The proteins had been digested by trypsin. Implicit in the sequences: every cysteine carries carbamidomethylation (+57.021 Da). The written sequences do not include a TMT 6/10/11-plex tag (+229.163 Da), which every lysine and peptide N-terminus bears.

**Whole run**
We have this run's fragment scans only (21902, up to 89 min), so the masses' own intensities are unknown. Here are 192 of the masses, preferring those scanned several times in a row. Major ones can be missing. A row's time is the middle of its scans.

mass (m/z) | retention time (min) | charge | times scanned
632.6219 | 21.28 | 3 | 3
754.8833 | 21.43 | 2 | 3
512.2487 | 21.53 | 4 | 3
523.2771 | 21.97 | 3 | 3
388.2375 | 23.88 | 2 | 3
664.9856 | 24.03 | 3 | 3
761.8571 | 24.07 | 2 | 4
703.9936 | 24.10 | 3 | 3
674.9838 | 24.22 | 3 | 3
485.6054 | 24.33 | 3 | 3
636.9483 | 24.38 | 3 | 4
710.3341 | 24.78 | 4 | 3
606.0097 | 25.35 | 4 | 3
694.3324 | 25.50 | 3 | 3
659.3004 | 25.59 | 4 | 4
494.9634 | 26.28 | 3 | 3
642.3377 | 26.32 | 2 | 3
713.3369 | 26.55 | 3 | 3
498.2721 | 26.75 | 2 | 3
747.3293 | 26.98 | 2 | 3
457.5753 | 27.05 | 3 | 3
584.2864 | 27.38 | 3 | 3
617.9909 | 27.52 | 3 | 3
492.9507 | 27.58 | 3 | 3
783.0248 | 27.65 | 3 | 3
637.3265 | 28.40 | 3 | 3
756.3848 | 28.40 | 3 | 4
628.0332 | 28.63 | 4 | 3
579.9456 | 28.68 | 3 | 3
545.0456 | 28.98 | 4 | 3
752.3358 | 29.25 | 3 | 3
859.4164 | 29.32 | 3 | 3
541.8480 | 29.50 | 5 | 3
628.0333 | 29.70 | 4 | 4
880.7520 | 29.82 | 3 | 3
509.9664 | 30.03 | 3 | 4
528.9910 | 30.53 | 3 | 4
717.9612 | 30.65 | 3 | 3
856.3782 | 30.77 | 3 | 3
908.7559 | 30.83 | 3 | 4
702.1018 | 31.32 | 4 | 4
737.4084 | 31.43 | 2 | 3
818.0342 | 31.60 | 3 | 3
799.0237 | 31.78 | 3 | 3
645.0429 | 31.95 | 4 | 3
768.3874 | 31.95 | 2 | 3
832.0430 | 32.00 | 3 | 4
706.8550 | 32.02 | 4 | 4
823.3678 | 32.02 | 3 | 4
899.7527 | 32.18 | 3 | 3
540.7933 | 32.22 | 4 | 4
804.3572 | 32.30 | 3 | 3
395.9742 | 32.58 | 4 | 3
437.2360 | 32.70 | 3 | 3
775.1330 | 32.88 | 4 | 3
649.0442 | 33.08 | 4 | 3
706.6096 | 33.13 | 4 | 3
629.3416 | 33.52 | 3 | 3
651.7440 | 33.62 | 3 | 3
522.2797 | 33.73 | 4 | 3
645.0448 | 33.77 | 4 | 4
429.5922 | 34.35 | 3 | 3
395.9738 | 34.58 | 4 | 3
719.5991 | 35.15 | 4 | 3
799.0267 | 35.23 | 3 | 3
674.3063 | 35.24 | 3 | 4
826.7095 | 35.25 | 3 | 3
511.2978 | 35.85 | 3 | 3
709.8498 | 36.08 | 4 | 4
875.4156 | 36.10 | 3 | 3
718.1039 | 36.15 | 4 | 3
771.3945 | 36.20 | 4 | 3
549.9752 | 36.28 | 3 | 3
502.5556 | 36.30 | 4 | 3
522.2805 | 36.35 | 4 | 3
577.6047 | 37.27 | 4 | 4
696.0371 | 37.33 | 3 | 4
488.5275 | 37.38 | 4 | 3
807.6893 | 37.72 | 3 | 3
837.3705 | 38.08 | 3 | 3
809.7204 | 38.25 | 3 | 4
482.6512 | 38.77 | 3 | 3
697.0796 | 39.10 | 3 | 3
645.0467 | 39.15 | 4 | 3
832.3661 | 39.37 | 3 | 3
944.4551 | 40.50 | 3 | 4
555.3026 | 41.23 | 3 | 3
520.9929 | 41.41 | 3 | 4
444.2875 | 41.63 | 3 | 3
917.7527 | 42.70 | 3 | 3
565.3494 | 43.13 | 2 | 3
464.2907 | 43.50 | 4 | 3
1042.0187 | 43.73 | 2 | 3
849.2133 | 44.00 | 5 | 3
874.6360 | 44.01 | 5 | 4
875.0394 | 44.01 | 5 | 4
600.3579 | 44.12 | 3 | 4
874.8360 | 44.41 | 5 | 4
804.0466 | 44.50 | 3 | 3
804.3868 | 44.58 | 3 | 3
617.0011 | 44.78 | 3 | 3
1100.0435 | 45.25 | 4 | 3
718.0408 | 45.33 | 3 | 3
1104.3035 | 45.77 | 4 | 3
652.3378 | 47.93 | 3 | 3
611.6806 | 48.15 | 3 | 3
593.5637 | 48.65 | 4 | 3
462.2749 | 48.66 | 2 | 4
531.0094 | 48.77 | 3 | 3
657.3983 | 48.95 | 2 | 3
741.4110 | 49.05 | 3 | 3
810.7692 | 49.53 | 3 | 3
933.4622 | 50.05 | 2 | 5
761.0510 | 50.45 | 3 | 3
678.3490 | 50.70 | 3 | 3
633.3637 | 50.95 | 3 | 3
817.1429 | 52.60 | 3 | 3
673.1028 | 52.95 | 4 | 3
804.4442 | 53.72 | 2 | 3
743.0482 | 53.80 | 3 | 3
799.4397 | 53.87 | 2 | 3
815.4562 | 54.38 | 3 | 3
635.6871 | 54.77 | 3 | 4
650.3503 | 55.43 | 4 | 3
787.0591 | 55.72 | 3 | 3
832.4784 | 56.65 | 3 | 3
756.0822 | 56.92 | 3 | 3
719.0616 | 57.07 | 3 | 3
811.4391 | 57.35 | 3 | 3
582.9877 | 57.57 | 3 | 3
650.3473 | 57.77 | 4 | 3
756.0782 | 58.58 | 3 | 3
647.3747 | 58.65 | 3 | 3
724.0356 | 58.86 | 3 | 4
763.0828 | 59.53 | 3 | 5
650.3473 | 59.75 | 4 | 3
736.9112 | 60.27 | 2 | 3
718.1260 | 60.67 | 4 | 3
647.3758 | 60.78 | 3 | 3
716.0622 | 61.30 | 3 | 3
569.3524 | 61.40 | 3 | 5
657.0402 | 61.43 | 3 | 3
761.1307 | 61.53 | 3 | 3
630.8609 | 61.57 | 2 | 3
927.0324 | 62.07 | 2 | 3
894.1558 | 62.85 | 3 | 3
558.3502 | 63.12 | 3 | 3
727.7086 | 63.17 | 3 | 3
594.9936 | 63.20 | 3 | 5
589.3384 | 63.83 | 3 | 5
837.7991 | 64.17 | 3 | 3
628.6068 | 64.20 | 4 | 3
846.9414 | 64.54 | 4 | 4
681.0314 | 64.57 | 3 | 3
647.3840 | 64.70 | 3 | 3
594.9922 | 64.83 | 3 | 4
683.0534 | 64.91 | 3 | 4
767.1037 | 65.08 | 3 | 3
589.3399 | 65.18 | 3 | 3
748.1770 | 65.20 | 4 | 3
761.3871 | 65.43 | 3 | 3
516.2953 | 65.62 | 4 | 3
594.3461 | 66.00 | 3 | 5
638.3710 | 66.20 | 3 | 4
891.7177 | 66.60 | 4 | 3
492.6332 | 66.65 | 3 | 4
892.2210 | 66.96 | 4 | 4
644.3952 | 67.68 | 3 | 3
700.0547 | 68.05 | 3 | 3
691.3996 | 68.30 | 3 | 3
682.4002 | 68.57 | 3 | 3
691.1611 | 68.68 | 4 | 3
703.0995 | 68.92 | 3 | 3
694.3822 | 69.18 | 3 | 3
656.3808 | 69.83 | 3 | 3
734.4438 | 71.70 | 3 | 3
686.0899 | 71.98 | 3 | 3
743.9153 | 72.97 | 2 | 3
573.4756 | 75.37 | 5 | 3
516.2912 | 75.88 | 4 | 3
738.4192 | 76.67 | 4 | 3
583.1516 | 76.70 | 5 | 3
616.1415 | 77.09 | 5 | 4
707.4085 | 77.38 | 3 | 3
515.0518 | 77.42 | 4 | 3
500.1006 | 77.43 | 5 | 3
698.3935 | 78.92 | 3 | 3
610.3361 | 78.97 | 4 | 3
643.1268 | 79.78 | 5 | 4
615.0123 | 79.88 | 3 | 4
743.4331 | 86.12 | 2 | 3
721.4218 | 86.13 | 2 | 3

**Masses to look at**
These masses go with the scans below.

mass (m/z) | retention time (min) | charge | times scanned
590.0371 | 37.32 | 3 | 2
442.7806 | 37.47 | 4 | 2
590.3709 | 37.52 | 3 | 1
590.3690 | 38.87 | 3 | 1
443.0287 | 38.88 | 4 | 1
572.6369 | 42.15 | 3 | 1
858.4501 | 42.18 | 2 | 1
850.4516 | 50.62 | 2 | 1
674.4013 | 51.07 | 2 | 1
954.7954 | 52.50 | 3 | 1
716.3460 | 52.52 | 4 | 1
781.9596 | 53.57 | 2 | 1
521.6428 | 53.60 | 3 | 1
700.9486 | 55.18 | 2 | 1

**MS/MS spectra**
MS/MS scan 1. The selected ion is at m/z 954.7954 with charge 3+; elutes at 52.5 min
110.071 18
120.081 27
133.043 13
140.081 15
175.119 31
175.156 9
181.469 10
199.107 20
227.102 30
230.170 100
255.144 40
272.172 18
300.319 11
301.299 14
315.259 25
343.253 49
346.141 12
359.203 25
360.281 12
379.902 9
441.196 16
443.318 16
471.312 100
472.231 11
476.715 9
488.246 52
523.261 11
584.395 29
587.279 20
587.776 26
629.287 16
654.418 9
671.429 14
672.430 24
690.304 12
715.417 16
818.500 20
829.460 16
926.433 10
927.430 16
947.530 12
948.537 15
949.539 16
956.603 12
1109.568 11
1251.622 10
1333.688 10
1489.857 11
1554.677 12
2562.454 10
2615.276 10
Peptide call: LQISFECAAPEVDETPRSDESPR
Est. probability: 99%
Peak assignments: y1+ = 175.119, y2+ = 272.172, y3+ = 359.203, y4+ = 488.246, y6+ = 690.304, y8++ = 472.231, y10++ = 587.279, b1+ = 343.253, b2+ = 471.312, b3+ = 584.395, b4+ = 671.429, b5+ = 818.500, y2-NH3+ = 255.144, y8-NH3+ = 926.433, a1+ = 315.259, a2+ = 443.318, internal TP = 199.107, internal PE = 227.102, internal PEVD = 441.196, imm F = 120.081, imm C(cam) = 133.043, whole tag = 230.170, y10++ iso1 = 587.776

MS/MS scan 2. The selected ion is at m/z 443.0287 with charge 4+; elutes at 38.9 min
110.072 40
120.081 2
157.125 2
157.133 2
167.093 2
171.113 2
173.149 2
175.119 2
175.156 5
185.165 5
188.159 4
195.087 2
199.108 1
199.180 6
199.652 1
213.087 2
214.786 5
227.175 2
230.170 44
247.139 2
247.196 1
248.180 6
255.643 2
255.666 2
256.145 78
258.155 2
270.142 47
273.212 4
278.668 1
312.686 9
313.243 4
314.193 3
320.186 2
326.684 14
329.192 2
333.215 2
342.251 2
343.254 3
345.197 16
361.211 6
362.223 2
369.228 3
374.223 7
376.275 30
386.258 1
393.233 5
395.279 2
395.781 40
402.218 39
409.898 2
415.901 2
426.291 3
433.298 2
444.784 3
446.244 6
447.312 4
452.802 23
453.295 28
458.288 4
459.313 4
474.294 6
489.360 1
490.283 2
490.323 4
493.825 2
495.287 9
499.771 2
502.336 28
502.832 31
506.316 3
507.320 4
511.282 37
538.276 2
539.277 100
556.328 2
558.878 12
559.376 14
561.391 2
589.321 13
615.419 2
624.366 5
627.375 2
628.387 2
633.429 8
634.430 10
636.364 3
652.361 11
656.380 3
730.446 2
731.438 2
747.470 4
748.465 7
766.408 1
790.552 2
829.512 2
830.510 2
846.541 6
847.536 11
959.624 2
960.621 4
Peptide call: DGHLIVN[Deamidated]GKK
Est. probability: 90%
Also possible: DGHLIVNGKK via the M+1 peak (5%)
Peak assignments (best match): y1+ = 376.275, y3+ = 790.552, y3++ = 395.781, y4++ = 453.295, y5++ = 502.832, y6++ = 559.376, b1+ = 345.197, b2+ = 402.218, b3+ = 539.277, b3++ = 270.142, b4+ = 652.361, b4++ = 326.684, y4-NH3++ = 444.784, a2+ = 374.223, a3+ = 511.282, a4+ = 624.366, internal GH-CO = 167.093, internal GH = 195.087, internal LI-CO = 199.180, internal LI = 227.175, imm H = 110.072, whole tag = 230.170

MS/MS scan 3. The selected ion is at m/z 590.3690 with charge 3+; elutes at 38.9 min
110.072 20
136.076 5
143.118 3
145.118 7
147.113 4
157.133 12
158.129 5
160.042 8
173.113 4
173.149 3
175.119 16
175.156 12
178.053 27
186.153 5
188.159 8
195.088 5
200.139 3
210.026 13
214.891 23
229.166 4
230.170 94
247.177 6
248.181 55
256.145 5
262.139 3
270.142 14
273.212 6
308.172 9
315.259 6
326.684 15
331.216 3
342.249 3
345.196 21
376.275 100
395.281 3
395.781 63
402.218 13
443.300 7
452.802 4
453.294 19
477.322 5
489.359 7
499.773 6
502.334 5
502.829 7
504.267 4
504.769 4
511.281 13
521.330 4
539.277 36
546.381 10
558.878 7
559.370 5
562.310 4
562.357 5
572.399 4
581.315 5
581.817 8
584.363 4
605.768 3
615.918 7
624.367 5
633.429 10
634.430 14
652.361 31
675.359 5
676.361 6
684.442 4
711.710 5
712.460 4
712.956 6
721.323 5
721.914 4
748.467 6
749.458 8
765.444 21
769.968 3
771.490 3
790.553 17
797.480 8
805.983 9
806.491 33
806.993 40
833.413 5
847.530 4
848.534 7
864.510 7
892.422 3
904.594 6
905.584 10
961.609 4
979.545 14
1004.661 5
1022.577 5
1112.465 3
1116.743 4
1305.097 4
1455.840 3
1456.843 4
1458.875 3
The same neutral mass as scan 2, in a different charge state and at about the same time. The peaks in common include that scan's b4+, b4++, y1+, y3+, y3++, y4++, y5++ and y6++.
Peptide call: DGHLIVN[Deamidated]GKK
Est. probability: 99%
Peak assignments: y1+ = 376.275, y3+ = 790.553, y3++ = 395.781, y4+ = 905.584, y4++ = 453.294, y5++ = 502.829, y6++ = 559.370, y7++ = 615.918, y8++ = 684.442, y9++ = 712.956, b1+ = 345.196, b2+ = 402.218, b3+ = 539.277, b3++ = 270.142, b4+ = 652.361, b4++ = 326.684, b5+ = 765.444, b6+ = 864.510, b7+ = 979.545, a3+ = 511.281, a4+ = 624.367, precursor-H2O+++ = 584.363, internal GHL = 308.172, imm H = 110.072, whole tag = 230.170

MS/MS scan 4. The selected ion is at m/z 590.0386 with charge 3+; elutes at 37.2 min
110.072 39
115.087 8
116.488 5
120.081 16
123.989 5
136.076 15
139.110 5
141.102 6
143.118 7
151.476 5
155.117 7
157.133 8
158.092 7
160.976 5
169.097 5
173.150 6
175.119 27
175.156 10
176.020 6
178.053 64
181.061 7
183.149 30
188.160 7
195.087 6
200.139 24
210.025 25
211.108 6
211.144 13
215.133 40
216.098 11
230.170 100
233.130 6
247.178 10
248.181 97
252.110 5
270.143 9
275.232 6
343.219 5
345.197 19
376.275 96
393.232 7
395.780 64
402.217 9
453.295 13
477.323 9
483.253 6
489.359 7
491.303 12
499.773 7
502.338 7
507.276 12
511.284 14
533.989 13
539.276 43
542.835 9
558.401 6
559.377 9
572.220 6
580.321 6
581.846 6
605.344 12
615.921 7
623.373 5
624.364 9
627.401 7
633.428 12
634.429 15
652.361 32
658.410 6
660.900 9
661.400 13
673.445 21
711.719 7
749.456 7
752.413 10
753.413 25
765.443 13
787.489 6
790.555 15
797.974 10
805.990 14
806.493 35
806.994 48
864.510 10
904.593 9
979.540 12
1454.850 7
Relative to scan 3, the neutral mass is about 0.99 Da lighter. Shared peaks include scan 3's b3+, b3++, b4+, b5+, b6+, y1+, y3+ and y3++. Shifted by that mass, divided by the ion's charge: that scan's y4+ to 904.593, y5++ to 502.338.
Peptide call: DGHLIVNGKK
Est. probability: 99%
Peak assignments: y1+ = 376.275, y3+ = 790.555, y3++ = 395.780, y4+ = 904.593, y5++ = 502.338, b1+ = 345.197, b2+ = 402.217, b3+ = 539.276, b3++ = 270.143, b4+ = 652.361, b5+ = 765.443, b6+ = 864.510, a3+ = 511.284, a4+ = 624.364, imm H = 110.072, whole tag = 230.170

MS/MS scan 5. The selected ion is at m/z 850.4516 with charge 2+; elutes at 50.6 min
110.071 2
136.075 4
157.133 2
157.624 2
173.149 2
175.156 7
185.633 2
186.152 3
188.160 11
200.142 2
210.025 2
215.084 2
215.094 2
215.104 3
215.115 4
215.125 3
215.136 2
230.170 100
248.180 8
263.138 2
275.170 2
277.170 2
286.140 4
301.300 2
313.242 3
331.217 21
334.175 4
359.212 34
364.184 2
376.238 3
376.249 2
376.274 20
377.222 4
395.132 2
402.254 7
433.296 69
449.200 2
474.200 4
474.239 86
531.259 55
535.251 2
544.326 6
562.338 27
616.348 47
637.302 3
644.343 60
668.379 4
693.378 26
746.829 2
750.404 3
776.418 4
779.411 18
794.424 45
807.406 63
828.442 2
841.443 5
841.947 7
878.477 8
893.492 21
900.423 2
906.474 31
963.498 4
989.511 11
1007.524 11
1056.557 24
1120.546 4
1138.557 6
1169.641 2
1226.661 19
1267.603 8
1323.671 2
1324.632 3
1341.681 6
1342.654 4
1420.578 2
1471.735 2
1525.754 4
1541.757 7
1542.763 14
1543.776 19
Peptide call: EDGIYVTMEGK
Est. probability: 99%
Peak assignments: y1+ = 376.274, y2+ = 433.296, y3+ = 562.338, y4+ = 693.378, y5+ = 794.424, y6+ = 893.492, y7+ = 1056.557, y8+ = 1169.641, y9+ = 1226.661, y10+ = 1341.681, b1+ = 359.212, b2+ = 474.239, b3+ = 531.259, b4+ = 644.343, b5+ = 807.406, b6+ = 906.474, b7+ = 1007.524, b8+ = 1138.557, b9+ = 1267.603, b10+ = 1324.632, y3-H2O+ = 544.326, y5-H2O+ = 776.418, y10-H2O+ = 1323.671, b7-H2O+ = 989.511, b8-H2O+ = 1120.546, a1+ = 331.217, a4+ = 616.348, a5+ = 779.411, a6+ = 878.477, precursor-H2O++ = 841.443, internal YV = 263.138, internal DGI = 286.140, internal GIY = 334.175, internal YVT = 364.184, internal DGIY = 449.200, imm Y = 136.075, whole tag = 230.170, precursor-H2O++ iso1 = 841.947

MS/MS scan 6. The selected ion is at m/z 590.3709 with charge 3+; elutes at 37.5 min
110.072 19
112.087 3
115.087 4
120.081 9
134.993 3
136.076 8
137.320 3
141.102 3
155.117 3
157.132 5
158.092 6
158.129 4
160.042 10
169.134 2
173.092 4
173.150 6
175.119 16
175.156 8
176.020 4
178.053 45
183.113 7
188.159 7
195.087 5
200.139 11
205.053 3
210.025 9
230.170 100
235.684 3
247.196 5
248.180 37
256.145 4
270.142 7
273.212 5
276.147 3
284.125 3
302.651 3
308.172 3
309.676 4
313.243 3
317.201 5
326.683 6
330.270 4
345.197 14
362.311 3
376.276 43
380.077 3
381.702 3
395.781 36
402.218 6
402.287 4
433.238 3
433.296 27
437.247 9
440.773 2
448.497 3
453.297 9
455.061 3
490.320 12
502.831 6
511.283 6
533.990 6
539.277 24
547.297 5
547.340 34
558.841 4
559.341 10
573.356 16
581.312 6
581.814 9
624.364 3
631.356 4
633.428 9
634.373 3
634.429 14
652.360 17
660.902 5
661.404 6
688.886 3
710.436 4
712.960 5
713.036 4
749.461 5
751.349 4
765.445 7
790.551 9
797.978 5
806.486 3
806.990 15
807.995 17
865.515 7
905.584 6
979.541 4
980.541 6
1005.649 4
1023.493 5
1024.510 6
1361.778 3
The same neutral mass as scan 2, in a different charge state. Shared peaks include that scan's b3++, b4+, b4++, y1+, y3+, y3++, y4++ and y5++.
Peptide call: DGHLIVN[Deamidated]GKK
Est. probability: 90%
Peak assignments: y1+ = 376.276, y3+ = 790.551, y3++ = 395.781, y4+ = 905.584, y4++ = 453.297, y5++ = 502.831, y9++ = 712.960, b1+ = 345.197, b2+ = 402.218, b3+ = 539.277, b3++ = 270.142, b4+ = 652.360, b4++ = 326.683, b5+ = 765.445, b7+ = 979.541, a1+ = 317.201, a3+ = 511.283, a4+ = 624.364, internal GHL = 308.172, imm H = 110.072, whole tag = 230.170

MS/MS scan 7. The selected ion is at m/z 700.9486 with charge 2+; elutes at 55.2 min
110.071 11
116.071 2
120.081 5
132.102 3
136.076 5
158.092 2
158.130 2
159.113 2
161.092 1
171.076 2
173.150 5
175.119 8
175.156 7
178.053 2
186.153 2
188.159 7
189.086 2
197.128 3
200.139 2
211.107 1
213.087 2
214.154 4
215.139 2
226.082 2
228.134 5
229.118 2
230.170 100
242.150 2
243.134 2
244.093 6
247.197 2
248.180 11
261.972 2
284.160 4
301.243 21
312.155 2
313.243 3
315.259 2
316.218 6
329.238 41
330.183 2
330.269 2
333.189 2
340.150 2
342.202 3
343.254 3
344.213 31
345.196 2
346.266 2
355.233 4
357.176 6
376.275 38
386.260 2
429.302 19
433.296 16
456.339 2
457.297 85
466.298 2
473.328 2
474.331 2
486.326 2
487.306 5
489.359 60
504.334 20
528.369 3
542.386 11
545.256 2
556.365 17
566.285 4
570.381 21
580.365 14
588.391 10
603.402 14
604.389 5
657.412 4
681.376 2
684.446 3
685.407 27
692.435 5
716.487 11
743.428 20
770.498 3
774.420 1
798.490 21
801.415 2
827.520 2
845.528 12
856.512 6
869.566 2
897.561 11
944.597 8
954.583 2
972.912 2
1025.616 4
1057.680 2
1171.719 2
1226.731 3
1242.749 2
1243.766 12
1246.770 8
Peptide call: NLVELVQK
Est. probability: 99%
Peak assignments: y1+ = 376.275, y2+ = 504.334, y3+ = 603.402, y4+ = 716.487, y5+ = 845.528, y6+ = 944.597, y7+ = 1057.680, b1+ = 344.213, b2+ = 457.297, b3+ = 556.365, b4+ = 685.407, b5+ = 798.490, b6+ = 897.561, b7+ = 1025.616, y2-H2O+ = 486.326, y2-NH3+ = 487.306, y5-H2O+ = 827.520, a1+ = 316.218, a2+ = 429.302, a3+ = 528.369, a4+ = 657.412, a5+ = 770.498, a6+ = 869.566, precursor-NH3++ = 692.435, internal LVE = 342.202, whole tag = 230.170

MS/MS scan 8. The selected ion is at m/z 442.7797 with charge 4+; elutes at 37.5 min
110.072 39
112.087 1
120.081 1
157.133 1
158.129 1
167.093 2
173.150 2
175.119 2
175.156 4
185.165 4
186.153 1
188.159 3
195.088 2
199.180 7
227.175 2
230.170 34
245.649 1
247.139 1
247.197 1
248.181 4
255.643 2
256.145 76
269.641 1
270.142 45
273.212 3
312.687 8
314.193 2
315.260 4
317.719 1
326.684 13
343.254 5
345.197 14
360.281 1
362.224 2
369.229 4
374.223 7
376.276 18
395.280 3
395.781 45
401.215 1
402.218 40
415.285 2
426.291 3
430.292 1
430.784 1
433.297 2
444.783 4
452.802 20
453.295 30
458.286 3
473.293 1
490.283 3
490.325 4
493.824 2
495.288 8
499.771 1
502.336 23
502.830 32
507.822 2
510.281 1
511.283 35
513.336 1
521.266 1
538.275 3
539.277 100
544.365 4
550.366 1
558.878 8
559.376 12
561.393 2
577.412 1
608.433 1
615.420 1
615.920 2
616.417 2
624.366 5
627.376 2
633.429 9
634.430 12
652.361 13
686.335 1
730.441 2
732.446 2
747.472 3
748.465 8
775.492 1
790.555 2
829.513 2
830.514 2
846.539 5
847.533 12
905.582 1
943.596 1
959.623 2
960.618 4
The same neutral mass as scan 4, in a different charge state and at about the same time. Recurring here: scan 4's b2+, b3+, b3++, b4+, y1+, y3+, y3++ and y5++.
Peptide call: DGHLIVNGKK
Est. probability: 99%
Peak assignments: y1+ = 376.276, y3+ = 790.555, y3++ = 395.781, y4++ = 452.802, y5++ = 502.336, y6++ = 558.878, y7++ = 615.420, b1+ = 345.197, b2+ = 402.218, b3+ = 539.277, b3++ = 270.142, b4+ = 652.361, b4++ = 326.684, y5-NH3++ = 493.824, y6-NH3++ = 550.366, b3-H2O+ = 521.266, a2+ = 374.223, a3+ = 511.283, a4+ = 624.366, internal GH-CO = 167.093, internal GH = 195.088, internal LI-CO = 199.180, internal LI = 227.175, internal GK = 415.285, imm H = 110.072, whole tag = 230.170, y7++ iso1 = 615.920, y7++ iso2 = 616.417

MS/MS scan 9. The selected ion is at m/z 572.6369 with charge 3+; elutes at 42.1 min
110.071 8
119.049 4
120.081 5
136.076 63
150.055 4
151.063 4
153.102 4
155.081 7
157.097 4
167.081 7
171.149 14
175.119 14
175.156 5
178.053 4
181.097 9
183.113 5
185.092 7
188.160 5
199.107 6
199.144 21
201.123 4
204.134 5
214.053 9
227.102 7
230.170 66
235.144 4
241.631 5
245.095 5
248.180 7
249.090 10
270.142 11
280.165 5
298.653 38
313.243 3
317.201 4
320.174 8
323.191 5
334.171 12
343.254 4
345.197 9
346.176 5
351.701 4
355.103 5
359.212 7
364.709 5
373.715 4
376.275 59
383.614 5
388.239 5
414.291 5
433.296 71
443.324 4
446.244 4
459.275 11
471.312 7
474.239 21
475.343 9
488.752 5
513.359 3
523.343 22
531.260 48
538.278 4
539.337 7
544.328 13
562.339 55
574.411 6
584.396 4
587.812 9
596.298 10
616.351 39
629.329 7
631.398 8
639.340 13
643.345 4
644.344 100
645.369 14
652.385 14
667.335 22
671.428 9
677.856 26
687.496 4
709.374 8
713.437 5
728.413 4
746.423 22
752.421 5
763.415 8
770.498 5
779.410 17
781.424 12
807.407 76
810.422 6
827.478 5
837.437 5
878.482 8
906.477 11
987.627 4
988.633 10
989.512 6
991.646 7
Relative to scan 5, this peptide measures about 16.00 Da heavier. The peaks in common include scan 5's b2+, b3+, b4+, b5+, b6+, y1+, y2+ and y3+. Moved by the same mass: scan 5's y4+ to 709.374, y5+ to 810.422.
Peptide call: EDGIYVTM[Oxidation]EGK
Est. probability: 99%
Peak assignments: y1+ = 376.275, y2+ = 433.296, y3+ = 562.339, y4+ = 709.374, y5+ = 810.422, b1+ = 359.212, b2+ = 474.239, b3+ = 531.260, b4+ = 644.344, b5+ = 807.407, b6+ = 906.477, y3-H2O+ = 544.328, y5-CH4SO+ = 746.423, b7-H2O+ = 989.512, a2+ = 446.244, a4+ = 616.351, a5+ = 779.410, a6+ = 878.482, internal VT-H2O = 183.113, internal VT = 201.123, internal TM[Oxidation] = 249.090, imm Y = 136.076, whole tag = 230.170

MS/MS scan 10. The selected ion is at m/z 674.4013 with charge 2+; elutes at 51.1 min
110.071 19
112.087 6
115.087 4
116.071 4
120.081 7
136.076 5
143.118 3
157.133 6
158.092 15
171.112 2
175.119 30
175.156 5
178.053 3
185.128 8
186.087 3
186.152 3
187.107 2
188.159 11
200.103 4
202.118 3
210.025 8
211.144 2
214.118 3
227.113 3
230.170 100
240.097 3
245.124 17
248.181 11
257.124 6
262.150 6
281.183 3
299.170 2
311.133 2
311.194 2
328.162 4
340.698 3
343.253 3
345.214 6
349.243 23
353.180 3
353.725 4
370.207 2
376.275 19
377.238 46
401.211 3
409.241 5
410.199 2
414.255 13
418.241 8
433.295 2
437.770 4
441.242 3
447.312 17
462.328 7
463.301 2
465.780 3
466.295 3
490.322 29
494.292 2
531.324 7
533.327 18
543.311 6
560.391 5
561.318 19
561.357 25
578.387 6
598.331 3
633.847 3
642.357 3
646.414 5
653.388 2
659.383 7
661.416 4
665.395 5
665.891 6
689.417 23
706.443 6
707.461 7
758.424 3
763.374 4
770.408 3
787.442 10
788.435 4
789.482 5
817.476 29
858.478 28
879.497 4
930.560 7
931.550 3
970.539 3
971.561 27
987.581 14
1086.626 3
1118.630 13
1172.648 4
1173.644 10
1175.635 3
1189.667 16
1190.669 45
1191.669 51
Peptide call: FIAQQLGVSR
Est. probability: 99%
Peak assignments: y1+ = 175.119, y2+ = 262.150, y4+ = 418.241, y5+ = 531.324, y6+ = 659.383, y7+ = 787.442, y8+ = 858.478, y9+ = 971.561, b1+ = 377.238, b2+ = 490.322, b3+ = 561.357, b4+ = 689.417, b5+ = 817.476, b6+ = 930.560, b7+ = 987.581, y1-NH3+ = 158.092, y2-NH3+ = 245.124, y4-NH3+ = 401.211, y6-NH3+ = 642.357, y7-NH3+ = 770.408, a1+ = 349.243, a2+ = 462.328, a5+ = 789.482, precursor-H2O++ = 665.395, precursor-NH3++ = 665.891, internal QLG = 299.170, internal AQQ = 328.162, internal QQL = 370.207, internal IAQQ = 441.242, imm R-NH3 = 112.087, imm F = 120.081, whole tag = 230.170

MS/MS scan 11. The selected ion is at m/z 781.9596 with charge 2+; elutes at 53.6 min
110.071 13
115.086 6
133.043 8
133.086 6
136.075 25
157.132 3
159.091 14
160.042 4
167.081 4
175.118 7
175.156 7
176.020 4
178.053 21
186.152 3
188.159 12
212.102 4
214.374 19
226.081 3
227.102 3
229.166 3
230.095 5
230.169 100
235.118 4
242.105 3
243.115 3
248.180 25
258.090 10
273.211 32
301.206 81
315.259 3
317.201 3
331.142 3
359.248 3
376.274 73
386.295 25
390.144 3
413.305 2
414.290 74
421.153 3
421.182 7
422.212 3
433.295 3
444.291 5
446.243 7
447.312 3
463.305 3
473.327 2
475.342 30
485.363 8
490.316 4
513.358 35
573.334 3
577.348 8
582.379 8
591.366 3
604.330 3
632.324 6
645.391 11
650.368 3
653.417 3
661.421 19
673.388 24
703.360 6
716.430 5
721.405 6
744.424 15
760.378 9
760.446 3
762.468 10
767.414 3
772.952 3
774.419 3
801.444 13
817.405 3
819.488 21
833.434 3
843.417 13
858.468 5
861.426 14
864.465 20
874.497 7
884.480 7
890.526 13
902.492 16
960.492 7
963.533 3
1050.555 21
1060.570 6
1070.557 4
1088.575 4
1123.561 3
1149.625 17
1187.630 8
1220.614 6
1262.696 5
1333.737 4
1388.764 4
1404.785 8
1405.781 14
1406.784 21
Peptide call: AIVCAGTWVK
Est. probability: 99%
Peak assignments: y1+ = 376.274, y2+ = 475.342, y3+ = 661.421, y4+ = 762.468, y5+ = 819.488, y6+ = 890.526, y7+ = 1050.555, y8+ = 1149.625, b1+ = 301.206, b2+ = 414.290, b3+ = 513.358, b4+ = 673.388, b5+ = 744.424, b6+ = 801.444, b7+ = 902.492, b8+ = 1088.575, b9+ = 1187.630, y1-NH3+ = 359.248, b7-H2O+ = 884.480, b8-H2O+ = 1070.557, a1+ = 273.211, a2+ = 386.295, a3+ = 485.363, a4+ = 645.391, a5+ = 716.430, a7+ = 874.497, a8+ = 1060.570, precursor-H2O++ = 772.952, internal VCA = 331.142, internal CAGT = 390.144, imm C(cam) = 133.043, imm W = 159.091, whole tag = 230.169

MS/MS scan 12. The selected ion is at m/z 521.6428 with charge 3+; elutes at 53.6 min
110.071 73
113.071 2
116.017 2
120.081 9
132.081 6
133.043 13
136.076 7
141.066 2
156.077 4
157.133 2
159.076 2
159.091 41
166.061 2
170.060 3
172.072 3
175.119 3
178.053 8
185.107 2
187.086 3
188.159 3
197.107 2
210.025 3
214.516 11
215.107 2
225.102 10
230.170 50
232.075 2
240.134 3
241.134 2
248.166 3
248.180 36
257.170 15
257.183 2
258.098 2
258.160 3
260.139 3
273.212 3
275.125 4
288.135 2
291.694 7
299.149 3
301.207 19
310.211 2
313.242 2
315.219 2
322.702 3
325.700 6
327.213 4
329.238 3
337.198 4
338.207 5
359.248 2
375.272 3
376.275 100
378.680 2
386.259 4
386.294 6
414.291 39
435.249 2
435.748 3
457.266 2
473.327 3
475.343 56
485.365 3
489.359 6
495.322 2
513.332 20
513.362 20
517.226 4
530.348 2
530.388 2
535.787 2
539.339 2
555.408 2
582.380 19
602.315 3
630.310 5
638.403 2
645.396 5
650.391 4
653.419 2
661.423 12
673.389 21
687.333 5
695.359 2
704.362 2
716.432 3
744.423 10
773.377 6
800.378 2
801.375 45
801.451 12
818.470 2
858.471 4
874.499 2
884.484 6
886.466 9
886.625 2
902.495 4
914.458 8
Same neutral mass as scan 11, at another charge and at about the same time. Recurring here: scan 11's b3+, b4+, b5+, b6+, b7+, y1+, y2+ and y3+.
Peptide call: AIVCAGTWVK
Est. probability: 99%
Peak assignments: y1+ = 376.275, y2+ = 475.343, y3+ = 661.423, b1+ = 301.207, b2+ = 414.291, b3+ = 513.362, b4+ = 673.389, b5+ = 744.423, b6+ = 801.451, b7+ = 902.495, y1-NH3+ = 359.248, y3-NH3++ = 322.702, b7-H2O+ = 884.484, a1+ = 273.212, a2+ = 386.294, a3+ = 485.365, a4+ = 645.396, a5+ = 716.432, a7+ = 874.499, internal GT-H2O = 141.066, internal GT = 159.076, internal CA = 232.075, internal TW-CO = 260.139, internal TW = 288.135, imm C(cam) = 133.043, imm W = 159.091, whole tag = 230.170

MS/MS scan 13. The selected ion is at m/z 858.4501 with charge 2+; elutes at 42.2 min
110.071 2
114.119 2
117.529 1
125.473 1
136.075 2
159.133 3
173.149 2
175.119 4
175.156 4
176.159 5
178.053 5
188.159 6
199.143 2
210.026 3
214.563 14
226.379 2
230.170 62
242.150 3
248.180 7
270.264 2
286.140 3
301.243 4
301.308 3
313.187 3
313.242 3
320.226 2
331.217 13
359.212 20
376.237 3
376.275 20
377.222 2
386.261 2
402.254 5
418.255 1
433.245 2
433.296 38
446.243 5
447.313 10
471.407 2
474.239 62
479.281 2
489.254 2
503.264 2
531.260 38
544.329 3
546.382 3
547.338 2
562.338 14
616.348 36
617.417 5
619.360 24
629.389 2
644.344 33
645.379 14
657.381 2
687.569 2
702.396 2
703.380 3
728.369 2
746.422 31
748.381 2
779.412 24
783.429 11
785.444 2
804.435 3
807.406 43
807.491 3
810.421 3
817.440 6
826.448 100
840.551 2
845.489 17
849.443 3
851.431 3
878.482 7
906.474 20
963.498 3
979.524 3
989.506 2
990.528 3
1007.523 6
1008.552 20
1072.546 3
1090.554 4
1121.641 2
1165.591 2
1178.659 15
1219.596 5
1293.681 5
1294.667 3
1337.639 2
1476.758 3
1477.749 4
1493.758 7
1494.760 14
Same neutral mass as scan 9, at another charge and at about the same time. Shared peaks include that scan's b3+, b4+, b5+, b6+, y1+, y2+, y3+ and y5+.
Peptide call: EDGIYVTM[Oxidation]EGK
Est. probability: 99%
Peak assignments: y1+ = 376.275, y2+ = 433.296, y3+ = 562.338, y5+ = 810.421, y7+ = 1072.546, b1+ = 359.212, b2+ = 474.239, b3+ = 531.260, b4+ = 644.344, b5+ = 807.406, b6+ = 906.474, b7+ = 1007.523, y3-H2O+ = 544.329, y4-CH4SO+ = 645.379, y5-CH4SO+ = 746.422, y6-CH4SO+ = 845.489, y7-CH4SO+ = 1008.552, y8-CH4SO+ = 1121.641, y9-CH4SO+ = 1178.659, y10-CH4SO+ = 1293.681, b7-H2O+ = 989.506, b8-CH4SO+ = 1090.554, b9-CH4SO+ = 1219.596, a1+ = 331.217, a2+ = 446.243, a3+ = 503.264, a4+ = 616.348, a5+ = 779.412, a6+ = 878.482, a7+ = 979.524, precursor-CH4SO++ = 826.448, precursor-H2O++ = 849.443, internal DGI = 286.140, internal GIYV = 433.245, imm Y = 136.075, whole tag = 230.170

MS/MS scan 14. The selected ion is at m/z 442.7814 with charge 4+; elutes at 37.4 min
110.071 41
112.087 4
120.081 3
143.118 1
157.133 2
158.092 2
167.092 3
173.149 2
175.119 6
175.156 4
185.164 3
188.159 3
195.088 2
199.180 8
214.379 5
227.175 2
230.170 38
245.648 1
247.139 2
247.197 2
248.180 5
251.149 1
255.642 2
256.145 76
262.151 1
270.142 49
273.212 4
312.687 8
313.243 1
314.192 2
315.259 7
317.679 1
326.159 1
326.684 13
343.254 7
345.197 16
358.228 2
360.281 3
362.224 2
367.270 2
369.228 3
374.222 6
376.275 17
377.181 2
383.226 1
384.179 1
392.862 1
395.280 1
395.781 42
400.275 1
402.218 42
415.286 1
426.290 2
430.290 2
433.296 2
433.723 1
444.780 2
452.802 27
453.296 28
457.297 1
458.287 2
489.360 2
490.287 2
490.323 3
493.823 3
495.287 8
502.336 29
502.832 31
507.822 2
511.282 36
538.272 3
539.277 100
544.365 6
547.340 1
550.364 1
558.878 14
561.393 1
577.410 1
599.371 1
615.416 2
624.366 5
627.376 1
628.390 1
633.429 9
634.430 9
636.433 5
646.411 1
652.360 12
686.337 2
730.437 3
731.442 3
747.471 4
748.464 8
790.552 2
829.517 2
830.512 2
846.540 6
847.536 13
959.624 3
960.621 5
The same neutral mass as scan 4, at another charge and at about the same time. The peaks in common include that scan's b2+, b3+, b3++, b4+, y1+, y3+, y3++ and y5++.
Peptide call: DGHLIVNGKK
Est. probability: 99%
Peak assignments: y1+ = 376.275, y2++ = 367.270, y3+ = 790.552, y3++ = 395.781, y4++ = 452.802, y5++ = 502.336, y6++ = 558.878, y7++ = 615.416, b1+ = 345.197, b2+ = 402.218, b3+ = 539.277, b3++ = 270.142, b4+ = 652.360, b4++ = 326.684, b5++ = 383.226, y5-NH3++ = 493.823, y6-NH3++ = 550.364, b4-H2O++ = 317.679, a2+ = 374.222, a3+ = 511.282, a4+ = 624.366, internal GH-CO = 167.092, internal GH = 195.088, internal LI-CO = 199.180, internal LI = 227.175, internal HL = 251.149, internal GK = 415.286, imm H = 110.071, whole tag = 230.170

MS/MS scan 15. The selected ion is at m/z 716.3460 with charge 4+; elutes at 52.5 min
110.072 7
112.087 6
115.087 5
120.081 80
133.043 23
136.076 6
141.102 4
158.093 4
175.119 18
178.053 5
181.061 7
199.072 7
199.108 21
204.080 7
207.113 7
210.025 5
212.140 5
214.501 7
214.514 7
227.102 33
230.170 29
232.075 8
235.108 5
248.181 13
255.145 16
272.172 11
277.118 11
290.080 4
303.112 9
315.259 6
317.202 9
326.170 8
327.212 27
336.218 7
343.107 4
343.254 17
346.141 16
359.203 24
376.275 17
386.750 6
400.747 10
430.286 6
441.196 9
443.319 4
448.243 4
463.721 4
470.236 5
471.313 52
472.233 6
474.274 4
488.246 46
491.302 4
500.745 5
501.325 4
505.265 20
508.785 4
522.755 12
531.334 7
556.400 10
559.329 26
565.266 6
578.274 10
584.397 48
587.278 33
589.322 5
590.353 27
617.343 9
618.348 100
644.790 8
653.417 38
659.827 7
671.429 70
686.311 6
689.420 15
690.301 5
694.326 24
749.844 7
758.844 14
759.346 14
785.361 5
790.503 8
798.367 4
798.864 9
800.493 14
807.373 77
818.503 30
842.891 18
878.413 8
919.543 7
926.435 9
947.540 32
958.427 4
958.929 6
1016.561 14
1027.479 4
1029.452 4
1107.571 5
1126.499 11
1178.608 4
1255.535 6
The same neutral mass as scan 1, at another charge and at about the same time. Recurring here: that scan's b5+, y1+, y2+, y3+, y4+, y6+, y8++ and y10++.
Peptide call: LQISFECAAPEVDETPRSDESPR
Est. probability: 90%
Peak assignments: y1+ = 175.119, y2+ = 272.172, y3+ = 359.203, y4+ = 488.246, y6+ = 690.301, y8++ = 472.233, y9++ = 522.755, y10++ = 587.278, y11++ = 644.790, y12++ = 694.326, y13++ = 758.844, y14++ = 807.373, y15++ = 842.891, y16++ = 878.413, y17++ = 958.427, b1+ = 343.254, b2+ = 471.313, b3+ = 584.397, b4+ = 671.429, b5+ = 818.503, b6+ = 947.540, b7+ = 1107.571, b8+ = 1178.608, y1-NH3+ = 158.093, y2-NH3+ = 255.145, y4-H2O+ = 470.236, y8-NH3+ = 926.435, y8-NH3++ = 463.721, y9-NH3+ = 1027.479, y10-H2O++ = 578.274, y13-H2O++ = 749.844, y14-H2O++ = 798.367, y14-NH3++ = 798.864, b4-H2O+ = 653.417, b5-H2O+ = 800.493, a1+ = 315.259, a2+ = 443.319, a3+ = 556.400, a5+ = 790.503, a6+ = 919.543, internal TP = 199.108, internal CA-CO = 204.080, internal SF-CO = 207.113, internal PE = 227.102, internal CA = 232.075, internal SF = 235.108, internal FE = 277.118, internal EC = 290.080, internal CAA = 303.112, internal PEV = 326.170, internal PEVD = 441.196, imm R-NH3 = 112.087, imm F = 120.081, imm C(cam) = 133.043, whole tag = 230.170, y13++ iso1 = 759.346, y17++ iso1 = 958.929

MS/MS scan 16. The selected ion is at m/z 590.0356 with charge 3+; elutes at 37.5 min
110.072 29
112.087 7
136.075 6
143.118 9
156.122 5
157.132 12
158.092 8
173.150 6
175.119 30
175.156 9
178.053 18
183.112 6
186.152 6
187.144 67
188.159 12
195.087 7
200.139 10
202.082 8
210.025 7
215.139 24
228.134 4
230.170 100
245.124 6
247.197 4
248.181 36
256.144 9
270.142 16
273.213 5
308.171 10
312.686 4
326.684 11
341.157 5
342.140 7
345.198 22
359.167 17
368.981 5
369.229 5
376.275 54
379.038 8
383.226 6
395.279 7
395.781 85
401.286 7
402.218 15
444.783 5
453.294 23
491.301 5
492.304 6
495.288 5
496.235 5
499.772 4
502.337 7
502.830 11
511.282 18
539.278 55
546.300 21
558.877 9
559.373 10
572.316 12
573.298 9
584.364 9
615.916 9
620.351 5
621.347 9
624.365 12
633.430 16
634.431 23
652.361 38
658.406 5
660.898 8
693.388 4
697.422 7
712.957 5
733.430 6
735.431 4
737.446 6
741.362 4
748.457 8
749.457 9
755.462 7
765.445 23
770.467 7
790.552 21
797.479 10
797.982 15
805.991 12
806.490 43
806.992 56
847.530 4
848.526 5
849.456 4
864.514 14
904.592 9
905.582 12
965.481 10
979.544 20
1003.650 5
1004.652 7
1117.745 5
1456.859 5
The same neutral mass as scan 8, in a different charge state and at about the same time. Recurring here: that scan's b3++, b4+, b4++, y1+, y3+, y3++, y5++ and y6++.
Peptide call: DGHLIVNGKK
Est. probability: 90%
Peak assignments: y1+ = 376.275, y3+ = 790.552, y3++ = 395.781, y4+ = 904.592, y5++ = 502.337, y6++ = 558.877, b1+ = 345.198, b2+ = 402.218, b3+ = 539.278, b3++ = 270.142, b4+ = 652.361, b4++ = 326.684, b5+ = 765.445, b5++ = 383.226, b6+ = 864.514, a3+ = 511.282, a4+ = 624.365, a5+ = 737.446, precursor-NH3+++ = 584.364, internal GHL = 308.171, imm H = 110.072, whole tag = 230.170

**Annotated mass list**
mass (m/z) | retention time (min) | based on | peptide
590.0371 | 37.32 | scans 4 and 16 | DGHLIVNGKK
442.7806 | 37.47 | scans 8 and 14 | DGHLIVNGKK
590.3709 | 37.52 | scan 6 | DGHLIVN[Deamidated]GKK
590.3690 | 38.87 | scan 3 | DGHLIVN[Deamidated]GKK
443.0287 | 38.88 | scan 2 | DGHLIVN[Deamidated]GKK
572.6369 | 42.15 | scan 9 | EDGIYVTM[Oxidation]EGK
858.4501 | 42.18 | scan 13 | EDGIYVTM[Oxidation]EGK
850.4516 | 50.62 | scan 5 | EDGIYVTMEGK
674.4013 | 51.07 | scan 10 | FIAQQLGVSR
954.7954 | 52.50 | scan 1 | LQISFECAAPEVDETPRSDESPR
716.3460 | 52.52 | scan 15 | LQISFECAAPEVDETPRSDESPR
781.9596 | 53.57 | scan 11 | AIVCAGTWVK
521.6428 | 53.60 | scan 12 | AIVCAGTWVK
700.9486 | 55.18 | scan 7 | NLVELVQK